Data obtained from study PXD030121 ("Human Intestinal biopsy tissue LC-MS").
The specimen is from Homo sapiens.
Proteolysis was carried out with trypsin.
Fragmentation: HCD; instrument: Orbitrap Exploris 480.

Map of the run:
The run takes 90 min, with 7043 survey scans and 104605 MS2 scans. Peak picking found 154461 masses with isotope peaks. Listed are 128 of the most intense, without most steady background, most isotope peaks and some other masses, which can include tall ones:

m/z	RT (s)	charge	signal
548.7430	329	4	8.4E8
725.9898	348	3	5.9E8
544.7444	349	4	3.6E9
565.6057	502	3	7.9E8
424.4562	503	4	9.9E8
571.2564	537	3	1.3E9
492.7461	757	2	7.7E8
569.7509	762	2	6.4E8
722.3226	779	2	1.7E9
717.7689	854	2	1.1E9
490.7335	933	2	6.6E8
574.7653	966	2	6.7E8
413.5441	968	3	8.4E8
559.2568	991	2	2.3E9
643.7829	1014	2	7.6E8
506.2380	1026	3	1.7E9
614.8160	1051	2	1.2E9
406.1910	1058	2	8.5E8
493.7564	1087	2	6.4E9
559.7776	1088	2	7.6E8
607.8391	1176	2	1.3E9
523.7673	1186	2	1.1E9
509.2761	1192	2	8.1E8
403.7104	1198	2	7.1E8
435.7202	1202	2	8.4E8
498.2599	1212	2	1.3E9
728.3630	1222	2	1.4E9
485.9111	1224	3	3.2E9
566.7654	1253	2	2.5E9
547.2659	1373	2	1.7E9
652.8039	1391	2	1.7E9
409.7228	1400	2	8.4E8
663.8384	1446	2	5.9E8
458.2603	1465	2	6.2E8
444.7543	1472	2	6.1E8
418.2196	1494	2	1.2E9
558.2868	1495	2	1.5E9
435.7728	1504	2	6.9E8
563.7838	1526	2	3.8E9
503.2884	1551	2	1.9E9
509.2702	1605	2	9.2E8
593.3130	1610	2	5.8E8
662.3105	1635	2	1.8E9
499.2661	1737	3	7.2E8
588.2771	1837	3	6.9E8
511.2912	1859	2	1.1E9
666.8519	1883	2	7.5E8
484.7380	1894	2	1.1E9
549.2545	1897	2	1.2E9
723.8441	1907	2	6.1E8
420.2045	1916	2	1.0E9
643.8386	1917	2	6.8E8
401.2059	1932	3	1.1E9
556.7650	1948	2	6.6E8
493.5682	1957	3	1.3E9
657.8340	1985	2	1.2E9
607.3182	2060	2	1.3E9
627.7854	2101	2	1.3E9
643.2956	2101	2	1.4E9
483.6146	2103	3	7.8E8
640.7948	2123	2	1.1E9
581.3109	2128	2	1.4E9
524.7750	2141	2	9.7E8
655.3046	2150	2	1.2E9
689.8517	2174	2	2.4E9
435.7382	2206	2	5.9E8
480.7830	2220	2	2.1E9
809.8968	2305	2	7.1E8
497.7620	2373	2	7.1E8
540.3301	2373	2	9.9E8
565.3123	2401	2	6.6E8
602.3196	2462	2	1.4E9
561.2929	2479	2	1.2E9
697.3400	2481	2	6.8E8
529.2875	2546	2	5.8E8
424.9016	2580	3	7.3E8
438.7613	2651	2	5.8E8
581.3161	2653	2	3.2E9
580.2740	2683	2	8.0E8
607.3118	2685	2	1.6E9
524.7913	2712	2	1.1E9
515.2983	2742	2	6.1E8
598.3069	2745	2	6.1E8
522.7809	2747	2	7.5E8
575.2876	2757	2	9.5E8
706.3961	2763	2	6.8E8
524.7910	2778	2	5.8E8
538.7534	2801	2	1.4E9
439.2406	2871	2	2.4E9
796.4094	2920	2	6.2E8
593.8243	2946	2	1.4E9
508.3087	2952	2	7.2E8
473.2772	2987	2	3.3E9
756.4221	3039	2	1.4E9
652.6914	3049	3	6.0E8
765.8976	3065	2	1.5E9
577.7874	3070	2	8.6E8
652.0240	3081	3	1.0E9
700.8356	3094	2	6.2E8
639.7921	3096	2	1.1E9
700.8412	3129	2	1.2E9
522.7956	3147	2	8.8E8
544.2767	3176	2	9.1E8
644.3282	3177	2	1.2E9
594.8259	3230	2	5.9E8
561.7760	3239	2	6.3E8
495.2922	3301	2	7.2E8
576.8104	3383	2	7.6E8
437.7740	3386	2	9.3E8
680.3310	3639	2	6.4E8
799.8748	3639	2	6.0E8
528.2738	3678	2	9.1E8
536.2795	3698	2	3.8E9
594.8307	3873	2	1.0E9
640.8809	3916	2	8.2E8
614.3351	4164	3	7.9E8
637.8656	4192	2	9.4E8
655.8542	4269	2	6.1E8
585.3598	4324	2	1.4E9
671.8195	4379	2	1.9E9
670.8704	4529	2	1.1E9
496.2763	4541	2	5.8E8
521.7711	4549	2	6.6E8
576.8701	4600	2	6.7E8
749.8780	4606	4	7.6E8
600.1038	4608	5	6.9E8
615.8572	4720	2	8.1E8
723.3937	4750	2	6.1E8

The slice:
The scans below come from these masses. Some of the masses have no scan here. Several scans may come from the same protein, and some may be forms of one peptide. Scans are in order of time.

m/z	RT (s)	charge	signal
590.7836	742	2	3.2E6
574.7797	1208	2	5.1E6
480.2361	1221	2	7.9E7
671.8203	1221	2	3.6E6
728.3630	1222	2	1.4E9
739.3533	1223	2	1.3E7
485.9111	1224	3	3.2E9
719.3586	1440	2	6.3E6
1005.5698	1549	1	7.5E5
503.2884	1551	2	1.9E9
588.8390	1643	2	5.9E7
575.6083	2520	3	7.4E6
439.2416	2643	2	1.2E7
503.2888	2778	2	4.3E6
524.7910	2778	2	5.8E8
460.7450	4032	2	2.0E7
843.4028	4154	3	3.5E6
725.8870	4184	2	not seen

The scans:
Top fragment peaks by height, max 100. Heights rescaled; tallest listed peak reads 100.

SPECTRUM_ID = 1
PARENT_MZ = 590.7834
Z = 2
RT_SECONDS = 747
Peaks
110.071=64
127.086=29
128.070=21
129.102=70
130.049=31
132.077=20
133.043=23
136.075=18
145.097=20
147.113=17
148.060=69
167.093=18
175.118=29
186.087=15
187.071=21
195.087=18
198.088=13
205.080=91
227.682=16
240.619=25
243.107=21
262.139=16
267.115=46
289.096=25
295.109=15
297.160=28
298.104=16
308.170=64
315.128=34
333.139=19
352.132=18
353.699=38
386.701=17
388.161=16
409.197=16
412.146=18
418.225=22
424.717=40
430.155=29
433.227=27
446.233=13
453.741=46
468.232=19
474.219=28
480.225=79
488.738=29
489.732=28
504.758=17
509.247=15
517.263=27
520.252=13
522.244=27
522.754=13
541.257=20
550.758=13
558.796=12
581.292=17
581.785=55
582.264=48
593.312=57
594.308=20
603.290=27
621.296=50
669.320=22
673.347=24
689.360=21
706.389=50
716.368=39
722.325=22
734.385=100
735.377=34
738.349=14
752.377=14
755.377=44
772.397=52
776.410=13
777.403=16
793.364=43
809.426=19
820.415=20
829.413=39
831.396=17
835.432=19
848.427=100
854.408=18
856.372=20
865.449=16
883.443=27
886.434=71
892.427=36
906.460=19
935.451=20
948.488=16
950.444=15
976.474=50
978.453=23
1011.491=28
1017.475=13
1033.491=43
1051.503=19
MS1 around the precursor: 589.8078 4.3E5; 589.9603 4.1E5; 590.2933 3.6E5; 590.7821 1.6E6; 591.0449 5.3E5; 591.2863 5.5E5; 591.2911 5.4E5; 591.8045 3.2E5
Putative peptide: LGHPDTLNQGE
How sure: very high, 99%
Other candidates: none
Matched peaks:
m/z 148.060: y1
m/z 205.080: y2
m/z 333.139: y3
m/z 308.170: b3
m/z 520.252: b5
m/z 621.296: b6
m/z 734.385: b7
m/z 848.427: b8
m/z 424.717: b8^2
m/z 976.474: b9
m/z 488.738: b9^2
m/z 1033.491: b10
m/z 517.263: b10^2
m/z 130.049: y1-18
m/z 187.071: y2-18
m/z 315.128: y3-18
m/z 430.155: y4-17
m/z 856.372: y8-17
m/z 603.290: b6-18
m/z 716.368: b7-18
m/z 831.396: b8-17
m/z 480.225: b9-17^2
m/z 706.389: a7
m/z 948.488: a9
m/z 581.785: precursor-18^2
m/z 582.264: precursor-17^2
m/z 541.257: PDTLN internal
m/z 669.320: PDTLNQ internal
m/z 110.071: H immonium

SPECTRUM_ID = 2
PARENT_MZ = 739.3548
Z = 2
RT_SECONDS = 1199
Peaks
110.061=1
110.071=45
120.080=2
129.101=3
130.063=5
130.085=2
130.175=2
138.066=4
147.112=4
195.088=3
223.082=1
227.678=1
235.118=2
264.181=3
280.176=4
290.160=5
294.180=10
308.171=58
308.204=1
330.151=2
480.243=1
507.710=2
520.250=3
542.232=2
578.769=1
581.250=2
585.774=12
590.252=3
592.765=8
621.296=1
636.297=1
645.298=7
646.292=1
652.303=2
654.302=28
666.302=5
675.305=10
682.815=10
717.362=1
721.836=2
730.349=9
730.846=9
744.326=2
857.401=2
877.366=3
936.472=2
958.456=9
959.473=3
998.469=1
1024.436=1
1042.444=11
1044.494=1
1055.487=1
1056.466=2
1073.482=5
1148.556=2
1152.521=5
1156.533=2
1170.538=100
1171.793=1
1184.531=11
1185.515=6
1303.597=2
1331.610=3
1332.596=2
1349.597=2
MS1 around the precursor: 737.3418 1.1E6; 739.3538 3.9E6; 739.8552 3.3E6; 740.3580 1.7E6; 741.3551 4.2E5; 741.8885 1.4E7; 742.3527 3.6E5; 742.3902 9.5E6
Putative peptide: no reliable match

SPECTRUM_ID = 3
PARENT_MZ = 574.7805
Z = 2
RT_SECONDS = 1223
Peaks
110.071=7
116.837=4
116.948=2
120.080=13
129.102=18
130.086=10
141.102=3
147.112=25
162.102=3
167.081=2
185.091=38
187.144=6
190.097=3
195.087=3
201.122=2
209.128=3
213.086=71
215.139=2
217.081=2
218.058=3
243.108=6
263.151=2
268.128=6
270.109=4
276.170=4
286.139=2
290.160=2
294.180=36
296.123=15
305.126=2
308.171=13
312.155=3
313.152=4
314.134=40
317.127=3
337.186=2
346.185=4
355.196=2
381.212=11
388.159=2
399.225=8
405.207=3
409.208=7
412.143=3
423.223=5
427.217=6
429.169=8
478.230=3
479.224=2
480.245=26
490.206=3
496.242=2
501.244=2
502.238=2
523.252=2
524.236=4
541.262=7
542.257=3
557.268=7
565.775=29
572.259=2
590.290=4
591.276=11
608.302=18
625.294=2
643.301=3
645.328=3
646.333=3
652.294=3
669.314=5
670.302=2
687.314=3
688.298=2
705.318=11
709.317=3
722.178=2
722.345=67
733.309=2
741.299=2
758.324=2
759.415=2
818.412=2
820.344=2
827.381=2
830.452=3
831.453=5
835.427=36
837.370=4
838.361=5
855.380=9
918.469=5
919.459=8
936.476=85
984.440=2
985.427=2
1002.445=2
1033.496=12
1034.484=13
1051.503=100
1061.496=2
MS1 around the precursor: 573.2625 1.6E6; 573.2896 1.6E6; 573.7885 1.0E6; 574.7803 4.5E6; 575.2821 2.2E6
Putative peptide: PDTLNQGEFK
How sure: very high, 99%
Other candidates: none
Matched peaks:
m/z 147.112: y1
m/z 294.180: y2
m/z 423.223: y3
m/z 480.245: y4
m/z 608.302: y5
m/z 722.345: y6
m/z 835.427: y7
m/z 936.476: y8
m/z 1051.503: y9
m/z 213.086: b2
m/z 314.134: b3
m/z 427.217: b4
m/z 541.262: b5
m/z 669.314: b6
m/z 855.380: b8
m/z 1002.445: b9
m/z 129.102: y1-18
m/z 130.086: y1-17
m/z 276.170: y2-18
m/z 590.290: y5-18
m/z 591.276: y5-17
m/z 705.318: y6-17
m/z 918.469: y8-18
m/z 1033.496: y9-18
m/z 1034.484: y9-17
m/z 296.123: b3-18
m/z 409.208: b4-18
m/z 523.252: b5-18
m/z 524.236: b5-17
m/z 652.294: b6-17
m/z 709.317: b7-17
m/z 837.370: b8-18
m/z 838.361: b8-17
m/z 984.440: b9-18
m/z 985.427: b9-17
m/z 185.091: a2
m/z 286.139: a3
m/z 399.225: a4
m/z 827.381: a8
m/z 565.775: precursor-18^2
m/z 187.144: TL-28 internal
m/z 215.139: TL internal
m/z 217.081: DT internal
m/z 243.108: NQ internal
m/z 429.169: NQGE internal
m/z 120.080: F immonium

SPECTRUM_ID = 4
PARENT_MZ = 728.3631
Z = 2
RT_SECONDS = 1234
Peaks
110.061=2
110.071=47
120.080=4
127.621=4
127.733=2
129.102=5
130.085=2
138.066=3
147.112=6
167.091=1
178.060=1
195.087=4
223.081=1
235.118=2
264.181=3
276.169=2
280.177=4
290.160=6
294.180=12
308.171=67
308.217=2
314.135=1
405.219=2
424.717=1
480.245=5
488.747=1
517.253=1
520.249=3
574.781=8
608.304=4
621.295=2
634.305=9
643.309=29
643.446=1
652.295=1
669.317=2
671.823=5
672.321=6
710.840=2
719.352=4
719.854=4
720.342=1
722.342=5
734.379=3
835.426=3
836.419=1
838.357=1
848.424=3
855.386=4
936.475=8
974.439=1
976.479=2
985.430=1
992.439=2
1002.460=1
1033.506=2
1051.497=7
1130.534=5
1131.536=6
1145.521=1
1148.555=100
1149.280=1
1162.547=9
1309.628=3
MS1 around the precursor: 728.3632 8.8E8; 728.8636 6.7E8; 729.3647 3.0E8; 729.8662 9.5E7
Compared with scan 1, this peptide measures about 275.16 Da heavier. The peaks in common include scan 1's b6, b7, b8, b8^2, b9, b9^2, b10 and b10^2. Shifted by that mass: scan 1's y2 to 480.245 (y4 here), y3 to 608.304 (y5 here).
Putative peptide: LGHPDTLNQGEFK
How sure: very high, 99%
Other candidates: none
Matched peaks:
m/z 147.112: y1
m/z 294.180: y2
m/z 480.245: y4
m/z 608.304: y5
m/z 722.342: y6
m/z 835.426: y7
m/z 936.475: y8
m/z 1051.497: y9
m/z 1148.555: y10
m/z 574.781: y10^2
m/z 643.309: y11^2
m/z 671.823: y12^2
m/z 308.171: b3
m/z 405.219: b4
m/z 520.249: b5
m/z 621.295: b6
m/z 734.379: b7
m/z 848.424: b8
m/z 424.717: b8^2
m/z 976.479: b9
m/z 488.747: b9^2
m/z 1033.506: b10
m/z 517.253: b10^2
m/z 1162.547: b11
m/z 1309.628: b12
m/z 129.102: y1-18
m/z 130.085: y1-17
m/z 276.169: y2-18
m/z 1130.534: y10-18
m/z 1131.536: y10-17
m/z 634.305: y11-18^2
m/z 290.160: b3-18
m/z 1145.521: b11-17
m/z 280.177: a3
m/z 719.352: precursor-18^2
m/z 719.854: precursor-17^2
m/z 167.091: GH-28 internal
m/z 195.087: GH internal
m/z 235.118: HP internal
m/z 314.135: PDT internal
m/z 669.317: PDTLNQ internal
m/z 110.071: H immonium
m/z 120.080: F immonium
m/z 672.321: y12^2 isotope

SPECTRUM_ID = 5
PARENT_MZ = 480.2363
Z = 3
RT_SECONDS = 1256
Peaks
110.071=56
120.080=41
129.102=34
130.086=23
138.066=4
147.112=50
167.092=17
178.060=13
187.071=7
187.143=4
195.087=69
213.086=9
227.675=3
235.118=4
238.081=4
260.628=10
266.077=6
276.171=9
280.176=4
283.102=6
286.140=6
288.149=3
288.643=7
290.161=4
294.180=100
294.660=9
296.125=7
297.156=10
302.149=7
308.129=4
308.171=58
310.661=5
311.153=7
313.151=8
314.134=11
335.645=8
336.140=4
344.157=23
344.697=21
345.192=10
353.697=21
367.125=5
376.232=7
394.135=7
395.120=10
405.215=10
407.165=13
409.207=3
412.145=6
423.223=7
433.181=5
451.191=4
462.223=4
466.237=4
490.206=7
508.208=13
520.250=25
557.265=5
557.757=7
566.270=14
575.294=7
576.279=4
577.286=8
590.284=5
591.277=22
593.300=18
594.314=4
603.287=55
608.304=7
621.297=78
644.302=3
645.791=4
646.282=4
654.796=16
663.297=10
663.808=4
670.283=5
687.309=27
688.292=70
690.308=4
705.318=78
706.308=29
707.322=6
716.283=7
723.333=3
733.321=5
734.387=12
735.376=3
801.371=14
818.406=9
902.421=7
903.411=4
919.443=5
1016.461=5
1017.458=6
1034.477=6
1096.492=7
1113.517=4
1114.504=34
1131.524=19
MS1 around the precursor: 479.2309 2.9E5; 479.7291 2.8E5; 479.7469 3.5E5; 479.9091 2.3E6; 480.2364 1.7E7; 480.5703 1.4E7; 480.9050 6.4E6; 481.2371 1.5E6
Compared with scan 4, the neutral mass is about 17.02 Da lighter. Recurring here: scan 4's b3, b5, b6, b7, y1, y2 and y5. Shifted by that mass: that scan's y6 to 705.318, y7 to 818.406, y8 to 919.443, y9 to 1034.477, y10 to 1131.524.
Putative peptide: LGHPDTLN(-17.03)QGEFK
How sure: moderate, 75%
Other candidates: none
Matched peaks:
m/z 147.112: y1
m/z 294.180: y2
m/z 423.223: y3
m/z 608.304: y5
m/z 705.318: y6
m/z 818.406: y7
m/z 919.443: y8
m/z 1034.477: y9
m/z 1131.524: y10
m/z 566.270: y10^2
m/z 308.171: b3
m/z 520.250: b5
m/z 260.628: b5^2
m/z 621.297: b6
m/z 311.153: b6^2
m/z 734.387: b7
m/z 129.102: y1-18
m/z 130.086: y1-17
m/z 276.171: y2-18
m/z 405.215: y3-18
m/z 591.277: y5-17
m/z 687.309: y6-18
m/z 688.292: y6-17
m/z 344.157: y6-18^2
m/z 801.371: y7-17
m/z 902.421: y8-17
m/z 1017.458: y9-17
m/z 1113.517: y10-18
m/z 1114.504: y10-17
m/z 557.265: y10-18^2
m/z 557.757: y10-17^2
m/z 654.796: y12-17^2
m/z 290.161: b3-18
m/z 603.287: b6-18
m/z 302.149: b6-18^2
m/z 280.176: a3
m/z 593.300: a6
m/z 167.092: GH-28 internal
m/z 187.071: GE internal
m/z 195.087: GH internal
m/z 213.086: PD internal
m/z 235.118: HP internal
m/z 283.102: N(-17.03)QG internal
m/z 296.125: PDT-18 internal
m/z 314.134: PDT internal
m/z 407.165: GHPD internal
m/z 412.145: N(-17.03)QGE internal
m/z 451.191: HPDT internal
m/z 110.071: H immonium
m/z 120.080: F immonium

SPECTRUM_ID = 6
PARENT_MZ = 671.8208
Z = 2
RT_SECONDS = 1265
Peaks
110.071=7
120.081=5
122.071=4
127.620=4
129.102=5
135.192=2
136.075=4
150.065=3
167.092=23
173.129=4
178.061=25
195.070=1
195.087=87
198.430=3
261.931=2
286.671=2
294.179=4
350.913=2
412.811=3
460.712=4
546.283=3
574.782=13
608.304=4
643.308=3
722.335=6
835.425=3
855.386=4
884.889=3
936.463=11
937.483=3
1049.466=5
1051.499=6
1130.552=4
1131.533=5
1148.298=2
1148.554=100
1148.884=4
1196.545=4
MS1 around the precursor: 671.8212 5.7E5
Compared with scan 4, this peptide measures about 113.08 Da lighter. The two peak together, so the shorter may have broken off the longer in the ion source. Recurring here: scan 4's y5, y6, y7, y8, y9, y10, y10^2 and y11^2. Shifted by that mass, divided by the ion's charge: that scan's b3 to 195.087 (b2 here), b10^2 to 460.712 (b9^2 here), b11 to 1049.466 (b10 here), b12 to 1196.545 (b11 here).
Putative peptide: GHPDTLNQGEFK
How sure: very high, 99%
Other candidates: none
Matched peaks:
m/z 294.179: y2
m/z 608.304: y5
m/z 722.335: y6
m/z 835.425: y7
m/z 936.463: y8
m/z 1051.499: y9
m/z 1148.554: y10
m/z 574.782: y10^2
m/z 643.308: y11^2
m/z 195.087: b2
m/z 460.712: b9^2
m/z 1049.466: b10
m/z 1196.545: b11
m/z 129.102: y1-18
m/z 1130.552: y10-18
m/z 1131.533: y10-17
m/z 167.092: a2
m/z 110.071: H immonium
m/z 120.081: F immonium

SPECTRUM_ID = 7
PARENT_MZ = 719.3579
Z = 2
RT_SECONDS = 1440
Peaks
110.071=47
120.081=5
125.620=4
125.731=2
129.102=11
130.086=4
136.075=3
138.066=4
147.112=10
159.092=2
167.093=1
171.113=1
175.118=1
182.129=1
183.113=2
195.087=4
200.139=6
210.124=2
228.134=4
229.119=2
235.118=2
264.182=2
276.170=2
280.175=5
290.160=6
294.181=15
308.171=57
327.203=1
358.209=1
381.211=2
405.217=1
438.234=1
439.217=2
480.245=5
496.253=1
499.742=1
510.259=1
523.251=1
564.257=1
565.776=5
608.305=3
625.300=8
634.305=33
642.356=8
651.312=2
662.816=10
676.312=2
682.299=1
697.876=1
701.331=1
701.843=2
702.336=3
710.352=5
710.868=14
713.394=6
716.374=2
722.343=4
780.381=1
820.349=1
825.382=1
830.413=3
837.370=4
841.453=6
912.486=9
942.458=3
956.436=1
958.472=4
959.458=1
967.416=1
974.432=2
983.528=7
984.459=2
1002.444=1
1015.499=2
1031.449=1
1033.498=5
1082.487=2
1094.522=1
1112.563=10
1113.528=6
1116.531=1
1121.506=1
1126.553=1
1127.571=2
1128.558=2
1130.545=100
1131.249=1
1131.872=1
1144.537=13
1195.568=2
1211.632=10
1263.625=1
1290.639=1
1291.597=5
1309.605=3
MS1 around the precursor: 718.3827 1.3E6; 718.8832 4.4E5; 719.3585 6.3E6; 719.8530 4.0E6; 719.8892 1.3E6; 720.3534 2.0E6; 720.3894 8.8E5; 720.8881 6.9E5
Against scan 4, the neutral mass is about 18.01 Da lighter. Recurring here: that scan's b3, y1, y2, y4, y5 and y6. Shifted by that mass: scan 4's b7 to 716.374, b8 to 830.413, b9 to 958.472, b10 to 1015.499, b11 to 1144.537.
Putative peptide: LGHPDT(-18.01)LNQGEFK
How sure: low, 50%
Other candidates: LGHPD(-18.01)TLNQGEFK - very low, 35%
The peaks do not settle the modification site.
Matched peaks, taking the likeliest candidate:
m/z 147.112: y1
m/z 294.181: y2
m/z 480.245: y4
m/z 608.305: y5
m/z 722.343: y6
m/z 1033.498: y9
m/z 1130.545: y10
m/z 565.776: y10^2
m/z 634.305: y11^2
m/z 662.816: y12^2
m/z 171.113: b2
m/z 308.171: b3
m/z 716.374: b7
m/z 830.413: b8
m/z 958.472: b9
m/z 1015.499: b10
m/z 1144.537: b11
m/z 1291.597: b12
m/z 129.102: y1-18
m/z 130.086: y1-17
m/z 276.170: y2-18
m/z 1113.528: y10-17
m/z 625.300: y11-18^2
m/z 290.160: b3-18
m/z 499.742: b10-17^2
m/z 564.257: b11-17^2
m/z 280.175: a3
m/z 710.352: precursor-18^2
m/z 167.093: GH-28 internal
m/z 195.087: GH internal
m/z 200.139: LN-28 internal
m/z 228.134: LN internal
m/z 235.118: HP internal
m/z 523.251: PDT(-18.01)LN internal
m/z 651.312: PDT(-18.01)LNQ internal
m/z 110.071: H immonium
m/z 120.081: F immonium

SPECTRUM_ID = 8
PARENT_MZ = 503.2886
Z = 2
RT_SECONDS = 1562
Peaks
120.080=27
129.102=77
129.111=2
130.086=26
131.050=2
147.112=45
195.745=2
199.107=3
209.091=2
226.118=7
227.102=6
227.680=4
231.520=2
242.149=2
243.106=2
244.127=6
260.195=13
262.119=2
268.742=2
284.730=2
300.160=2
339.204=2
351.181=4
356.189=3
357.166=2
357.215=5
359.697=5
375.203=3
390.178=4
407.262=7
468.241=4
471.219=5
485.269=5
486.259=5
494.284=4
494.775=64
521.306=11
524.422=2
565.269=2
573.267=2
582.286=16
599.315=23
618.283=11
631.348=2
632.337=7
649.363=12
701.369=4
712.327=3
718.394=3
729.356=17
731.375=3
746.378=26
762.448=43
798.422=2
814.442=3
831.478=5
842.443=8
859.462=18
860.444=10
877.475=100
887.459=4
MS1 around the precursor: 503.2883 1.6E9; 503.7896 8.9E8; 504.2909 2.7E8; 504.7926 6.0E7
Putative peptide: KDLQNFLK
How sure: very high, 99%
Other candidates: none
Matched peaks:
m/z 147.112: y1
m/z 260.195: y2
m/z 407.262: y3
m/z 521.306: y4
m/z 649.363: y5
m/z 762.448: y6
m/z 877.475: y7
m/z 244.127: b2
m/z 357.215: b3
m/z 485.269: b4
m/z 599.315: b5
m/z 300.160: b5^2
m/z 746.378: b6
m/z 859.462: b7
m/z 129.102: y1-18
m/z 130.086: y1-17
m/z 632.337: y5-17
m/z 860.444: y7-17
m/z 226.118: b2-18
m/z 227.102: b2-17
m/z 339.204: b3-18
m/z 468.241: b4-17
m/z 582.286: b5-17
m/z 729.356: b6-17
m/z 842.443: b7-17
m/z 494.284: precursor-18^2
m/z 494.775: precursor-17^2
m/z 242.149: LQ internal
m/z 243.106: QN internal
m/z 262.119: NF internal
m/z 356.189: LQN internal
m/z 375.203: NFL internal
m/z 390.178: QNF internal
m/z 471.219: DLQN internal
m/z 120.080: F immonium

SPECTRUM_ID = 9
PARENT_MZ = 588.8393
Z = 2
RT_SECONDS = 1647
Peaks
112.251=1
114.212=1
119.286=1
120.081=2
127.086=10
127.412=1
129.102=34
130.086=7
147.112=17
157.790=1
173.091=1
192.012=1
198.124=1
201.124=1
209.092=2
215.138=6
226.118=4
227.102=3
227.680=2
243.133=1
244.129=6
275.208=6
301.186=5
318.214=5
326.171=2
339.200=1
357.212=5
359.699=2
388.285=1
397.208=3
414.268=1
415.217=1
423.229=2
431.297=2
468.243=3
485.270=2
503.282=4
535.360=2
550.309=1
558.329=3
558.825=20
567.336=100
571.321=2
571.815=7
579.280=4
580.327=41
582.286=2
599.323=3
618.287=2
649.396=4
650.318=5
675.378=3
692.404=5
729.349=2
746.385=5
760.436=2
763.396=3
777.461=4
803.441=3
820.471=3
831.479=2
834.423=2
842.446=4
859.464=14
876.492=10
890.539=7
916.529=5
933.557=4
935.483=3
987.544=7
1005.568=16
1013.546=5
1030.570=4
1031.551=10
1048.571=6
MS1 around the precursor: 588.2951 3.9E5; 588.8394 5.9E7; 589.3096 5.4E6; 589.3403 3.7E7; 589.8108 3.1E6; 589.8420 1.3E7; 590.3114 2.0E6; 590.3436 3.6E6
Relative to scan 8, the neutral mass is about 171.10 Da heavier. Recurring here: that scan's b2, b3, b4, b5, b6, b7 and y1. Moved by the same mass: scan 8's y2 to 431.297 (y3 here), y4 to 692.404 (y5 here), y5 to 820.471 (y6 here), y6 to 933.557 (y7 here), y7 to 1048.571 (y8 here).
Putative peptide: KDLQNFLK(+43.01)K
How sure: high, 90%
Other candidates: none
Matched peaks:
m/z 147.112: y1
m/z 318.214: y2
m/z 431.297: y3
m/z 692.404: y5
m/z 820.471: y6
m/z 933.557: y7
m/z 1048.571: y8
m/z 244.129: b2
m/z 357.212: b3
m/z 485.270: b4
m/z 599.323: b5
m/z 746.385: b6
m/z 859.464: b7
m/z 1030.570: b8
m/z 129.102: y1-18
m/z 130.086: y1-17
m/z 301.186: y2-17
m/z 414.268: y3-17
m/z 675.378: y5-17
m/z 803.441: y6-17
m/z 916.529: y7-17
m/z 1031.551: y8-17
m/z 226.118: b2-18
m/z 227.102: b2-17
m/z 339.200: b3-18
m/z 468.243: b4-17
m/z 582.286: b5-17
m/z 729.349: b6-17
m/z 842.446: b7-17
m/z 1013.546: b8-17
m/z 571.321: a5
m/z 580.327: precursor-17^2
m/z 120.081: F immonium

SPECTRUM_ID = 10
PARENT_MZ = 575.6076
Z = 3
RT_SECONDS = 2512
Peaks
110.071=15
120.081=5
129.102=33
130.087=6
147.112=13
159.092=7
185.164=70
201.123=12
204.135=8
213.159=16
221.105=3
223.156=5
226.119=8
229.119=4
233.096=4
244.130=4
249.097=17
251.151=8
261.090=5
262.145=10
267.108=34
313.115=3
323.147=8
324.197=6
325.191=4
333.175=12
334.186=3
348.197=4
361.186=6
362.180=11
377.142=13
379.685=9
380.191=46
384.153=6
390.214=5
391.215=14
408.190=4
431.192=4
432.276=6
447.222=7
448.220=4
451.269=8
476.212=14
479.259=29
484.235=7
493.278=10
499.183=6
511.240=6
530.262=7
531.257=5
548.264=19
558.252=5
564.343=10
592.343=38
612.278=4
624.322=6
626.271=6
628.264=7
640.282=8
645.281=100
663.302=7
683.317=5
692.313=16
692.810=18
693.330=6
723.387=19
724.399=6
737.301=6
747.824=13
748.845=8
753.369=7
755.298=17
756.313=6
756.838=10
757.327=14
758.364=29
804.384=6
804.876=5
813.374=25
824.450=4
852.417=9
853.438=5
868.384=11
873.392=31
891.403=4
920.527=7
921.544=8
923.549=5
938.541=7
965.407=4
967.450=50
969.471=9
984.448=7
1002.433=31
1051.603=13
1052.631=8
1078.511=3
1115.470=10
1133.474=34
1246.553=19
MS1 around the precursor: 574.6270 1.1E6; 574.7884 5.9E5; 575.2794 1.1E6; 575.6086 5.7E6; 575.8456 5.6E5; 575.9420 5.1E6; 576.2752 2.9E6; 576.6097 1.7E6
Putative peptide: unknown

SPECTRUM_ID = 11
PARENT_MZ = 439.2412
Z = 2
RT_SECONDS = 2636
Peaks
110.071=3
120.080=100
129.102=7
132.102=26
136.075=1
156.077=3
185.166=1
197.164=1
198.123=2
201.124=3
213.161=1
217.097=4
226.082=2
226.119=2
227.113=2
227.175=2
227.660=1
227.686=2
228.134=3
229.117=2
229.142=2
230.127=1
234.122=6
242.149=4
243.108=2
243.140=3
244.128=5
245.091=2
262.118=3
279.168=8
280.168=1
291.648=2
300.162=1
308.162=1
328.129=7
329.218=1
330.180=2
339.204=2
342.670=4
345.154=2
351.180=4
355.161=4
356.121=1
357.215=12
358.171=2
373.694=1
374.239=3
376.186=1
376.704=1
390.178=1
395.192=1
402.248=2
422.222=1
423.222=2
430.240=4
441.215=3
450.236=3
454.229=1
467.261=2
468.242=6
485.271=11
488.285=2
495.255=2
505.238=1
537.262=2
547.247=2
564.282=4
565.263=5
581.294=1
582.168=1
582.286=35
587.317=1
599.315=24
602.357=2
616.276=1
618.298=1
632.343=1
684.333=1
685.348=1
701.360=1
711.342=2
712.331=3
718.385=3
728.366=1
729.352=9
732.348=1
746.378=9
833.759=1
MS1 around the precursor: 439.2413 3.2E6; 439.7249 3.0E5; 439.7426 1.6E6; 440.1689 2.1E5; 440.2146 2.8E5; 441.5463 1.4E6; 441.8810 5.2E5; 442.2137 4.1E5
Compared with scan 8, this peptide measures about 128.09 Da lighter. The peaks in common include scan 8's b2, b3, b4, b5, b5^2 and b6. Moved by the same mass: that scan's y2 to 132.102 (y1 here), y3 to 279.168 (y2 here).
Putative peptide: KDLQNFL
How sure: high, 90%
Other candidates: none
Matched peaks:
m/z 132.102: y1
m/z 279.168: y2
m/z 244.128: b2
m/z 357.215: b3
m/z 485.271: b4
m/z 243.140: b4^2
m/z 599.315: b5
m/z 300.162: b5^2
m/z 746.378: b6
m/z 373.694: b6^2
m/z 376.186: y3-17
m/z 732.348: y6-17
m/z 226.119: b2-18
m/z 339.204: b3-18
m/z 467.261: b4-18
m/z 468.242: b4-17
m/z 581.294: b5-18
m/z 582.286: b5-17
m/z 291.648: b5-17^2
m/z 728.366: b6-18
m/z 729.352: b6-17
m/z 329.218: a3
m/z 718.385: a6
m/z 430.240: precursor-18^2
m/z 201.124: DL-28 internal
m/z 229.117: DL internal
m/z 234.122: NF-28 internal
m/z 242.149: LQ internal
m/z 243.108: QN internal
m/z 262.118: NF internal
m/z 390.178: QNF internal
m/z 120.080: F immonium

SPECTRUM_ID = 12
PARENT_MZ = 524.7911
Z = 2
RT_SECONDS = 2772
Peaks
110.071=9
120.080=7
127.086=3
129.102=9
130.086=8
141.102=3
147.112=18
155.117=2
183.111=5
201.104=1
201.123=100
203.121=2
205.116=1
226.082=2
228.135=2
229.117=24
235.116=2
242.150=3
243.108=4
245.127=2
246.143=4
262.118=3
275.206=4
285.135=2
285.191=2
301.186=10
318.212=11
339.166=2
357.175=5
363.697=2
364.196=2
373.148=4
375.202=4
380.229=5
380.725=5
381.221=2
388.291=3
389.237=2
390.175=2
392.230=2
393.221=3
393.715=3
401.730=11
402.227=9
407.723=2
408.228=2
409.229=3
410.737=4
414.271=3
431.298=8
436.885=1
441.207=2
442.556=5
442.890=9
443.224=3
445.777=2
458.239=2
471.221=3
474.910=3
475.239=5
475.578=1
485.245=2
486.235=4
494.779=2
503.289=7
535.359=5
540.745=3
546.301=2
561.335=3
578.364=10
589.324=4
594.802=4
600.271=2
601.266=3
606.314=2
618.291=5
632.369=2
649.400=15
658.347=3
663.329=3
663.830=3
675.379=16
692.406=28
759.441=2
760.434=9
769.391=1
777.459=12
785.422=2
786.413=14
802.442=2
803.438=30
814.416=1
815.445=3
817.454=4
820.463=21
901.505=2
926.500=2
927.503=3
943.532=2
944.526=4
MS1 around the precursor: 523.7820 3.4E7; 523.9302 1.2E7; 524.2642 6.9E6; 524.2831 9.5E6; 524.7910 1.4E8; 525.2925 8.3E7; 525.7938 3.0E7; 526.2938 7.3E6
Relative to scan 9, the neutral mass is about 128.10 Da lighter. Shared peaks include scan 9's y1, y2, y3, y5 and y6. Shifted by that mass: that scan's b3 to 229.117 (b2 here), b4 to 357.175 (b3 here), b5 to 471.221 (b4 here), b6 to 618.291 (b5 here).
Putative peptide: DLQNFLK(+43.01)K
How sure: high, 90%
Other candidates: none
Matched peaks:
m/z 147.112: y1
m/z 318.212: y2
m/z 431.298: y3
m/z 578.364: y4
m/z 692.406: y5
m/z 820.463: y6
m/z 410.737: y6^2
m/z 229.117: b2
m/z 357.175: b3
m/z 471.221: b4
m/z 618.291: b5
m/z 129.102: y1-18
m/z 130.086: y1-17
m/z 301.186: y2-17
m/z 414.271: y3-17
m/z 561.335: y4-17
m/z 675.379: y5-17
m/z 803.438: y6-17
m/z 402.227: y6-17^2
m/z 339.166: b3-18
m/z 600.271: b5-18
m/z 601.266: b5-17
m/z 443.224: b7-17^2
m/z 201.123: a2
m/z 242.150: LQ internal
m/z 243.108: QN internal
m/z 262.118: NF internal
m/z 285.191: LK(+43.01) internal
m/z 375.202: NFL internal
m/z 390.175: QNF internal
m/z 546.301: NFLK(+43.01) internal
m/z 120.080: F immonium

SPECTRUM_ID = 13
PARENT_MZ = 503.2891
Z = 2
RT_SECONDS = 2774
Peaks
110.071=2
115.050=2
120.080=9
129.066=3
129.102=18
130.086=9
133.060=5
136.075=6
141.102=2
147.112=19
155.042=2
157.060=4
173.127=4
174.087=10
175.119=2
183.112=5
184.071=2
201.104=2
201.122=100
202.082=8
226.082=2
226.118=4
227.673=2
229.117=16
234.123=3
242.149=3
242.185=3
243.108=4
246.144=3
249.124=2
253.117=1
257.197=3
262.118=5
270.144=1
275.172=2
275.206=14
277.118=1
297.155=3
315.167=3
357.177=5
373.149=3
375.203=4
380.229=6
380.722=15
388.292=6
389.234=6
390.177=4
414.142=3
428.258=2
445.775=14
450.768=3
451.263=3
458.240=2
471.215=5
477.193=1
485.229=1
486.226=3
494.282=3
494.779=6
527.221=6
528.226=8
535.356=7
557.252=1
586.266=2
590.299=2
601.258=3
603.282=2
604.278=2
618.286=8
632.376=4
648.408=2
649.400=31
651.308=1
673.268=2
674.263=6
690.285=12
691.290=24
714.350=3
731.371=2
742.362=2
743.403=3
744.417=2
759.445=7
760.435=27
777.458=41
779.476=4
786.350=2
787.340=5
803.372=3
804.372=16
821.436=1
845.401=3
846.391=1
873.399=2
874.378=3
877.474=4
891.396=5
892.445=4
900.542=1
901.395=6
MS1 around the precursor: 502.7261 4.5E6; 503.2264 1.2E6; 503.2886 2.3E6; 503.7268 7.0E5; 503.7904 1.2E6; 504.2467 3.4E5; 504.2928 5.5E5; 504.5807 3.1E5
Compared with scan 12, the neutral mass is about 43.00 Da lighter. Shared peaks include that scan's b2, b3, b4, b5 and y1. Shifted by that mass: that scan's y2 to 275.206, y3 to 388.292, y4 to 535.356, y5 to 649.400, y6 to 777.458.
Putative peptide: DLQNFLKK
How sure: very high, 99%
Other candidates: none
Matched peaks:
m/z 147.112: y1
m/z 275.206: y2
m/z 388.292: y3
m/z 535.356: y4
m/z 649.400: y5
m/z 777.458: y6
m/z 389.234: y6^2
m/z 445.775: y7^2
m/z 229.117: b2
m/z 357.177: b3
m/z 471.215: b4
m/z 618.286: b5
m/z 731.371: b6
m/z 129.102: y1-18
m/z 130.086: y1-17
m/z 257.197: y2-18
m/z 632.376: y5-17
m/z 760.435: y6-17
m/z 380.722: y6-17^2
m/z 601.258: b5-17
m/z 714.350: b6-17
m/z 201.122: a2
m/z 494.282: precursor-18^2
m/z 494.779: precursor-17^2
m/z 234.123: NF-28 internal
m/z 242.149: LQ internal
m/z 242.185: LK internal
m/z 243.108: QN internal
m/z 262.118: NF internal
m/z 375.203: NFL internal
m/z 390.177: QNF internal
m/z 120.080: F immonium

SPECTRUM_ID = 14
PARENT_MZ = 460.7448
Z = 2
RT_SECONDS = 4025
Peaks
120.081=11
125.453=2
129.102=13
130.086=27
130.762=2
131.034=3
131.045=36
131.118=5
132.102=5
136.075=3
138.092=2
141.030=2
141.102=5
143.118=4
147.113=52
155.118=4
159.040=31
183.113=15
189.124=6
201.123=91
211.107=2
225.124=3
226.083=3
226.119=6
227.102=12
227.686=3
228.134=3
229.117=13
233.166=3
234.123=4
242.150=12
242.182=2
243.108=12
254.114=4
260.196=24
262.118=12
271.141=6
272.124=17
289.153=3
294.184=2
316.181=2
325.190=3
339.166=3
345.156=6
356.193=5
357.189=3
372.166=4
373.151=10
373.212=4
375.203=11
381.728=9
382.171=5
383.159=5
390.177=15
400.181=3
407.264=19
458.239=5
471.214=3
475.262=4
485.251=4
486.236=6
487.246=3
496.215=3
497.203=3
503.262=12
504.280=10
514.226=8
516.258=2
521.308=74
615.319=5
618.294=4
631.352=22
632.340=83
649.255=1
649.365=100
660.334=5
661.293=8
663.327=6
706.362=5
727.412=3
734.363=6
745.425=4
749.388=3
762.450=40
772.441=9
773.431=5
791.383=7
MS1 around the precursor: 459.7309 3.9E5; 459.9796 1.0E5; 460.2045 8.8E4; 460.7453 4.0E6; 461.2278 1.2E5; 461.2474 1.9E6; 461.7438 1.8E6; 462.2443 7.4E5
Against scan 8, the neutral mass is about 85.09 Da lighter. Shared peaks include scan 8's y1, y2, y3, y4, y5 and y6. Shifted by that mass: that scan's b2 to 159.040 (b1 here), b3 to 272.124 (b2 here), b4 to 400.181 (b3 here), b5 to 514.226 (b4 here), b6 to 661.293 (b5 here).
Putative peptide: (+43.01)-DLQNFLK
How sure: high, 85%
Other candidates: none
Matched peaks:
m/z 147.113: y1
m/z 260.196: y2
m/z 407.264: y3
m/z 521.308: y4
m/z 649.365: y5
m/z 325.190: y5^2
m/z 762.450: y6
m/z 381.728: y6^2
m/z 159.040: b1
m/z 272.124: b2
m/z 400.181: b3
m/z 514.226: b4
m/z 661.293: b5
m/z 129.102: y1-18
m/z 130.086: y1-17
m/z 504.280: y4-17
m/z 632.340: y5-17
m/z 745.425: y6-17
m/z 373.212: y6-17^2
m/z 254.114: b2-18
m/z 382.171: b3-18
m/z 383.159: b3-17
m/z 496.215: b4-18
m/z 497.203: b4-17
m/z 131.045: a1
m/z 234.123: NF-28 internal
m/z 242.150: LQ internal
m/z 243.108: QN internal
m/z 262.118: NF internal
m/z 356.193: LQN internal
m/z 375.203: NFL internal
m/z 390.177: QNF internal
m/z 503.262: LQNF internal
m/z 120.081: F immonium

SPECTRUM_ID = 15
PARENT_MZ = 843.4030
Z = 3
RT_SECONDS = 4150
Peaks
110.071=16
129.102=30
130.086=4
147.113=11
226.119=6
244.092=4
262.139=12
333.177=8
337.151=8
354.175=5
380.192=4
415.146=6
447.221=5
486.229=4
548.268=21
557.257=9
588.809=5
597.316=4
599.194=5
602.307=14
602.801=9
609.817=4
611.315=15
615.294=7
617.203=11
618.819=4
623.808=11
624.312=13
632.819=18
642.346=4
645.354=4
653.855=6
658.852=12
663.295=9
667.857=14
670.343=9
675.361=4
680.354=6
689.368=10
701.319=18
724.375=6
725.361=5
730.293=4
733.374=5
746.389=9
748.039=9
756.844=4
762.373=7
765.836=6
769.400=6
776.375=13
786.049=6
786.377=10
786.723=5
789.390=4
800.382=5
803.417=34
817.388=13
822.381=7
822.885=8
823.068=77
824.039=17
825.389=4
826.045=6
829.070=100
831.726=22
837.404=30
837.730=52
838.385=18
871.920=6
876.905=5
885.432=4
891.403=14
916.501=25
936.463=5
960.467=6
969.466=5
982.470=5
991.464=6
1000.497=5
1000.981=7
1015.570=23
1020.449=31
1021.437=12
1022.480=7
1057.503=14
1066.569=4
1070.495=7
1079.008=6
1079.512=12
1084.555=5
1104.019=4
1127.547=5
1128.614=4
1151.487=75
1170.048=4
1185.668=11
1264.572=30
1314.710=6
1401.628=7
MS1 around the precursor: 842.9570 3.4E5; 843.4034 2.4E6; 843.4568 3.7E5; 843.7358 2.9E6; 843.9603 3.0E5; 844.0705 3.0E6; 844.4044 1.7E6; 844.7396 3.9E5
Putative peptide: ENKNEK(+43.01)VIEHIMEDLDTNADK
How sure: moderate, 80%
Other candidates: ENK(+43.01)NEKVIEHIMEDLDTNADK - very low, 5%
The peaks do not settle the modification site.
Matched peaks, taking the likeliest candidate:
m/z 147.113: y1
m/z 262.139: y2
m/z 333.177: y3
m/z 447.221: y4
m/z 548.268: y5
m/z 663.295: y6
m/z 776.375: y7
m/z 891.403: y8
m/z 1020.449: y9
m/z 1151.487: y10
m/z 1264.572: y11
m/z 1401.628: y12
m/z 701.319: y12^2
m/z 765.836: y13^2
m/z 822.381: y14^2
m/z 871.920: y15^2
m/z 1079.008: y18^2
m/z 762.373: y19^3
m/z 800.382: y20^3
m/z 244.092: b2
m/z 486.229: b4
m/z 786.377: b6
m/z 885.432: b7
m/z 632.819: b10^2
m/z 689.368: b11^2
m/z 876.905: b14^2
m/z 129.102: y1-18
m/z 130.086: y1-17
m/z 756.844: y13-18^2
m/z 1070.495: y18-17^2
m/z 354.175: b3-18
m/z 623.808: b10-18^2
m/z 624.312: b10-17^2
m/z 680.354: b11-18^2
m/z 982.470: b16-17^2
m/z 837.404: precursor-18^3
m/z 837.730: precursor-17^3
m/z 380.192: IEH internal
m/z 110.071: H immonium
m/z 822.885: y14^2 isotope
m/z 1079.512: y18^2 isotope

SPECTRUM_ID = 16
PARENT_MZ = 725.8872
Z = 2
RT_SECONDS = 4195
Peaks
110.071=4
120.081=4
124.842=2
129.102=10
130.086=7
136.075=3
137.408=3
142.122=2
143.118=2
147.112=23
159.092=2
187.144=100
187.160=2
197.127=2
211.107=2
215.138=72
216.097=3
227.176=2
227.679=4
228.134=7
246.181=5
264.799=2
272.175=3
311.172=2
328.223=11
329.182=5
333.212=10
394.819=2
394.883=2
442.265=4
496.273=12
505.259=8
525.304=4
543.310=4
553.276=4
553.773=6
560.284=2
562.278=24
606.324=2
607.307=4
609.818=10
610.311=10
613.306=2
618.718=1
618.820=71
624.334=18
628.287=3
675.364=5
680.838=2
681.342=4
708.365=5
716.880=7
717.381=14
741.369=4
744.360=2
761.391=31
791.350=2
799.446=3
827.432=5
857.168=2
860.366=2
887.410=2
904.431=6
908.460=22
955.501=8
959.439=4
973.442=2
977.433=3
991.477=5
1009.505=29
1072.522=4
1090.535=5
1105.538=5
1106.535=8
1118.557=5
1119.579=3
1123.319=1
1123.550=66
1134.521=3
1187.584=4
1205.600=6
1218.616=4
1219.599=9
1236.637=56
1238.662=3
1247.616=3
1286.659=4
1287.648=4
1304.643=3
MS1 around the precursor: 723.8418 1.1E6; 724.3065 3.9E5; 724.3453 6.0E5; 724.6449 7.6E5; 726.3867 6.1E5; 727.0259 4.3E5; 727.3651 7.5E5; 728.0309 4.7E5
Putative peptide: TIINTFHQYSVK
How sure: very high, 99%
Other candidates: none
Matched peaks:
m/z 147.112: y1
m/z 246.181: y2
m/z 333.212: y3
m/z 496.273: y4
m/z 624.334: y5
m/z 761.391: y6
m/z 908.460: y7
m/z 1009.505: y8
m/z 505.259: y8^2
m/z 1123.550: y9
m/z 562.278: y9^2
m/z 1236.637: y10
m/z 618.820: y10^2
m/z 675.364: y11^2
m/z 215.138: b2
m/z 328.223: b3
m/z 442.265: b4
m/z 543.310: b5
m/z 827.432: b7
m/z 955.501: b8
m/z 1118.557: b9
m/z 1205.600: b10
m/z 1304.643: b11
m/z 129.102: y1-18
m/z 130.086: y1-17
m/z 606.324: y5-18
m/z 607.307: y5-17
m/z 744.360: y6-17
m/z 1105.538: y9-18
m/z 1106.535: y9-17
m/z 553.276: y9-18^2
m/z 553.773: y9-17^2
m/z 1218.616: y10-18
m/z 1219.599: y10-17
m/z 609.818: y10-18^2
m/z 610.311: y10-17^2
m/z 197.127: b2-18
m/z 525.304: b5-18
m/z 1187.584: b10-18
m/z 1286.659: b11-18
m/z 1287.648: b11-17
m/z 187.144: a2
m/z 799.446: a7
m/z 716.880: precursor-18^2
m/z 717.381: precursor-17^2
m/z 216.097: NT internal
m/z 227.176: II internal
m/z 228.134: IN internal
m/z 311.172: INT-18 internal
m/z 329.182: INT internal
m/z 110.071: H immonium
m/z 120.081: F immonium
m/z 136.075: Y immonium

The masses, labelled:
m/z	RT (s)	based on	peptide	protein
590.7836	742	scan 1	LGHPDTLNQGE	S100A9
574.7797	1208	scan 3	PDTLNQGEFK	S100A9
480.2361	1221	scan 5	LGHPDTLN(-17.03)QGEFK (uncertain)	S100A9, if the peptide is right
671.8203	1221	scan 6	GHPDTLNQGEFK	S100A9
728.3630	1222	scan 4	LGHPDTLNQGEFK	S100A9
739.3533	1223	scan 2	unknown	-
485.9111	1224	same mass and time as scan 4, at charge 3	LGHPDTLNQGEFK	S100A9
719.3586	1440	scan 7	LGHPDT(-18.01)LNQGEFK (site uncertain)	S100A9
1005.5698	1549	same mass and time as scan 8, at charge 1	KDLQNFLK	S100A9
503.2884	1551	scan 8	KDLQNFLK	S100A9
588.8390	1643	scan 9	KDLQNFLK(+43.01)K	S100A9
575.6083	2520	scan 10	unknown	-
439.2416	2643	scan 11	KDLQNFL	S100A9
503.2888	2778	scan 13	DLQNFLKK	S100A9
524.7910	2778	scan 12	DLQNFLK(+43.01)K	S100A9
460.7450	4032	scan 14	(+43.01)-DLQNFLK	S100A9
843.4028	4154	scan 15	ENKNEK(+43.01)VIEHIMEDLDTNADK (site uncertain)	S100A9
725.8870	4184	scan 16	TIINTFHQYSVK	S100A9

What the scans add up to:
- Scans 1, 3, 4, 6, 7, 8, 9, 11, 12, 13, 14, 15 and 16: 11 peptides of Protein S100-A9 (S100A9, P06702). These scans cover residues 14-38 and 43-72 of its 114 residues. Scan 5 may belong here too.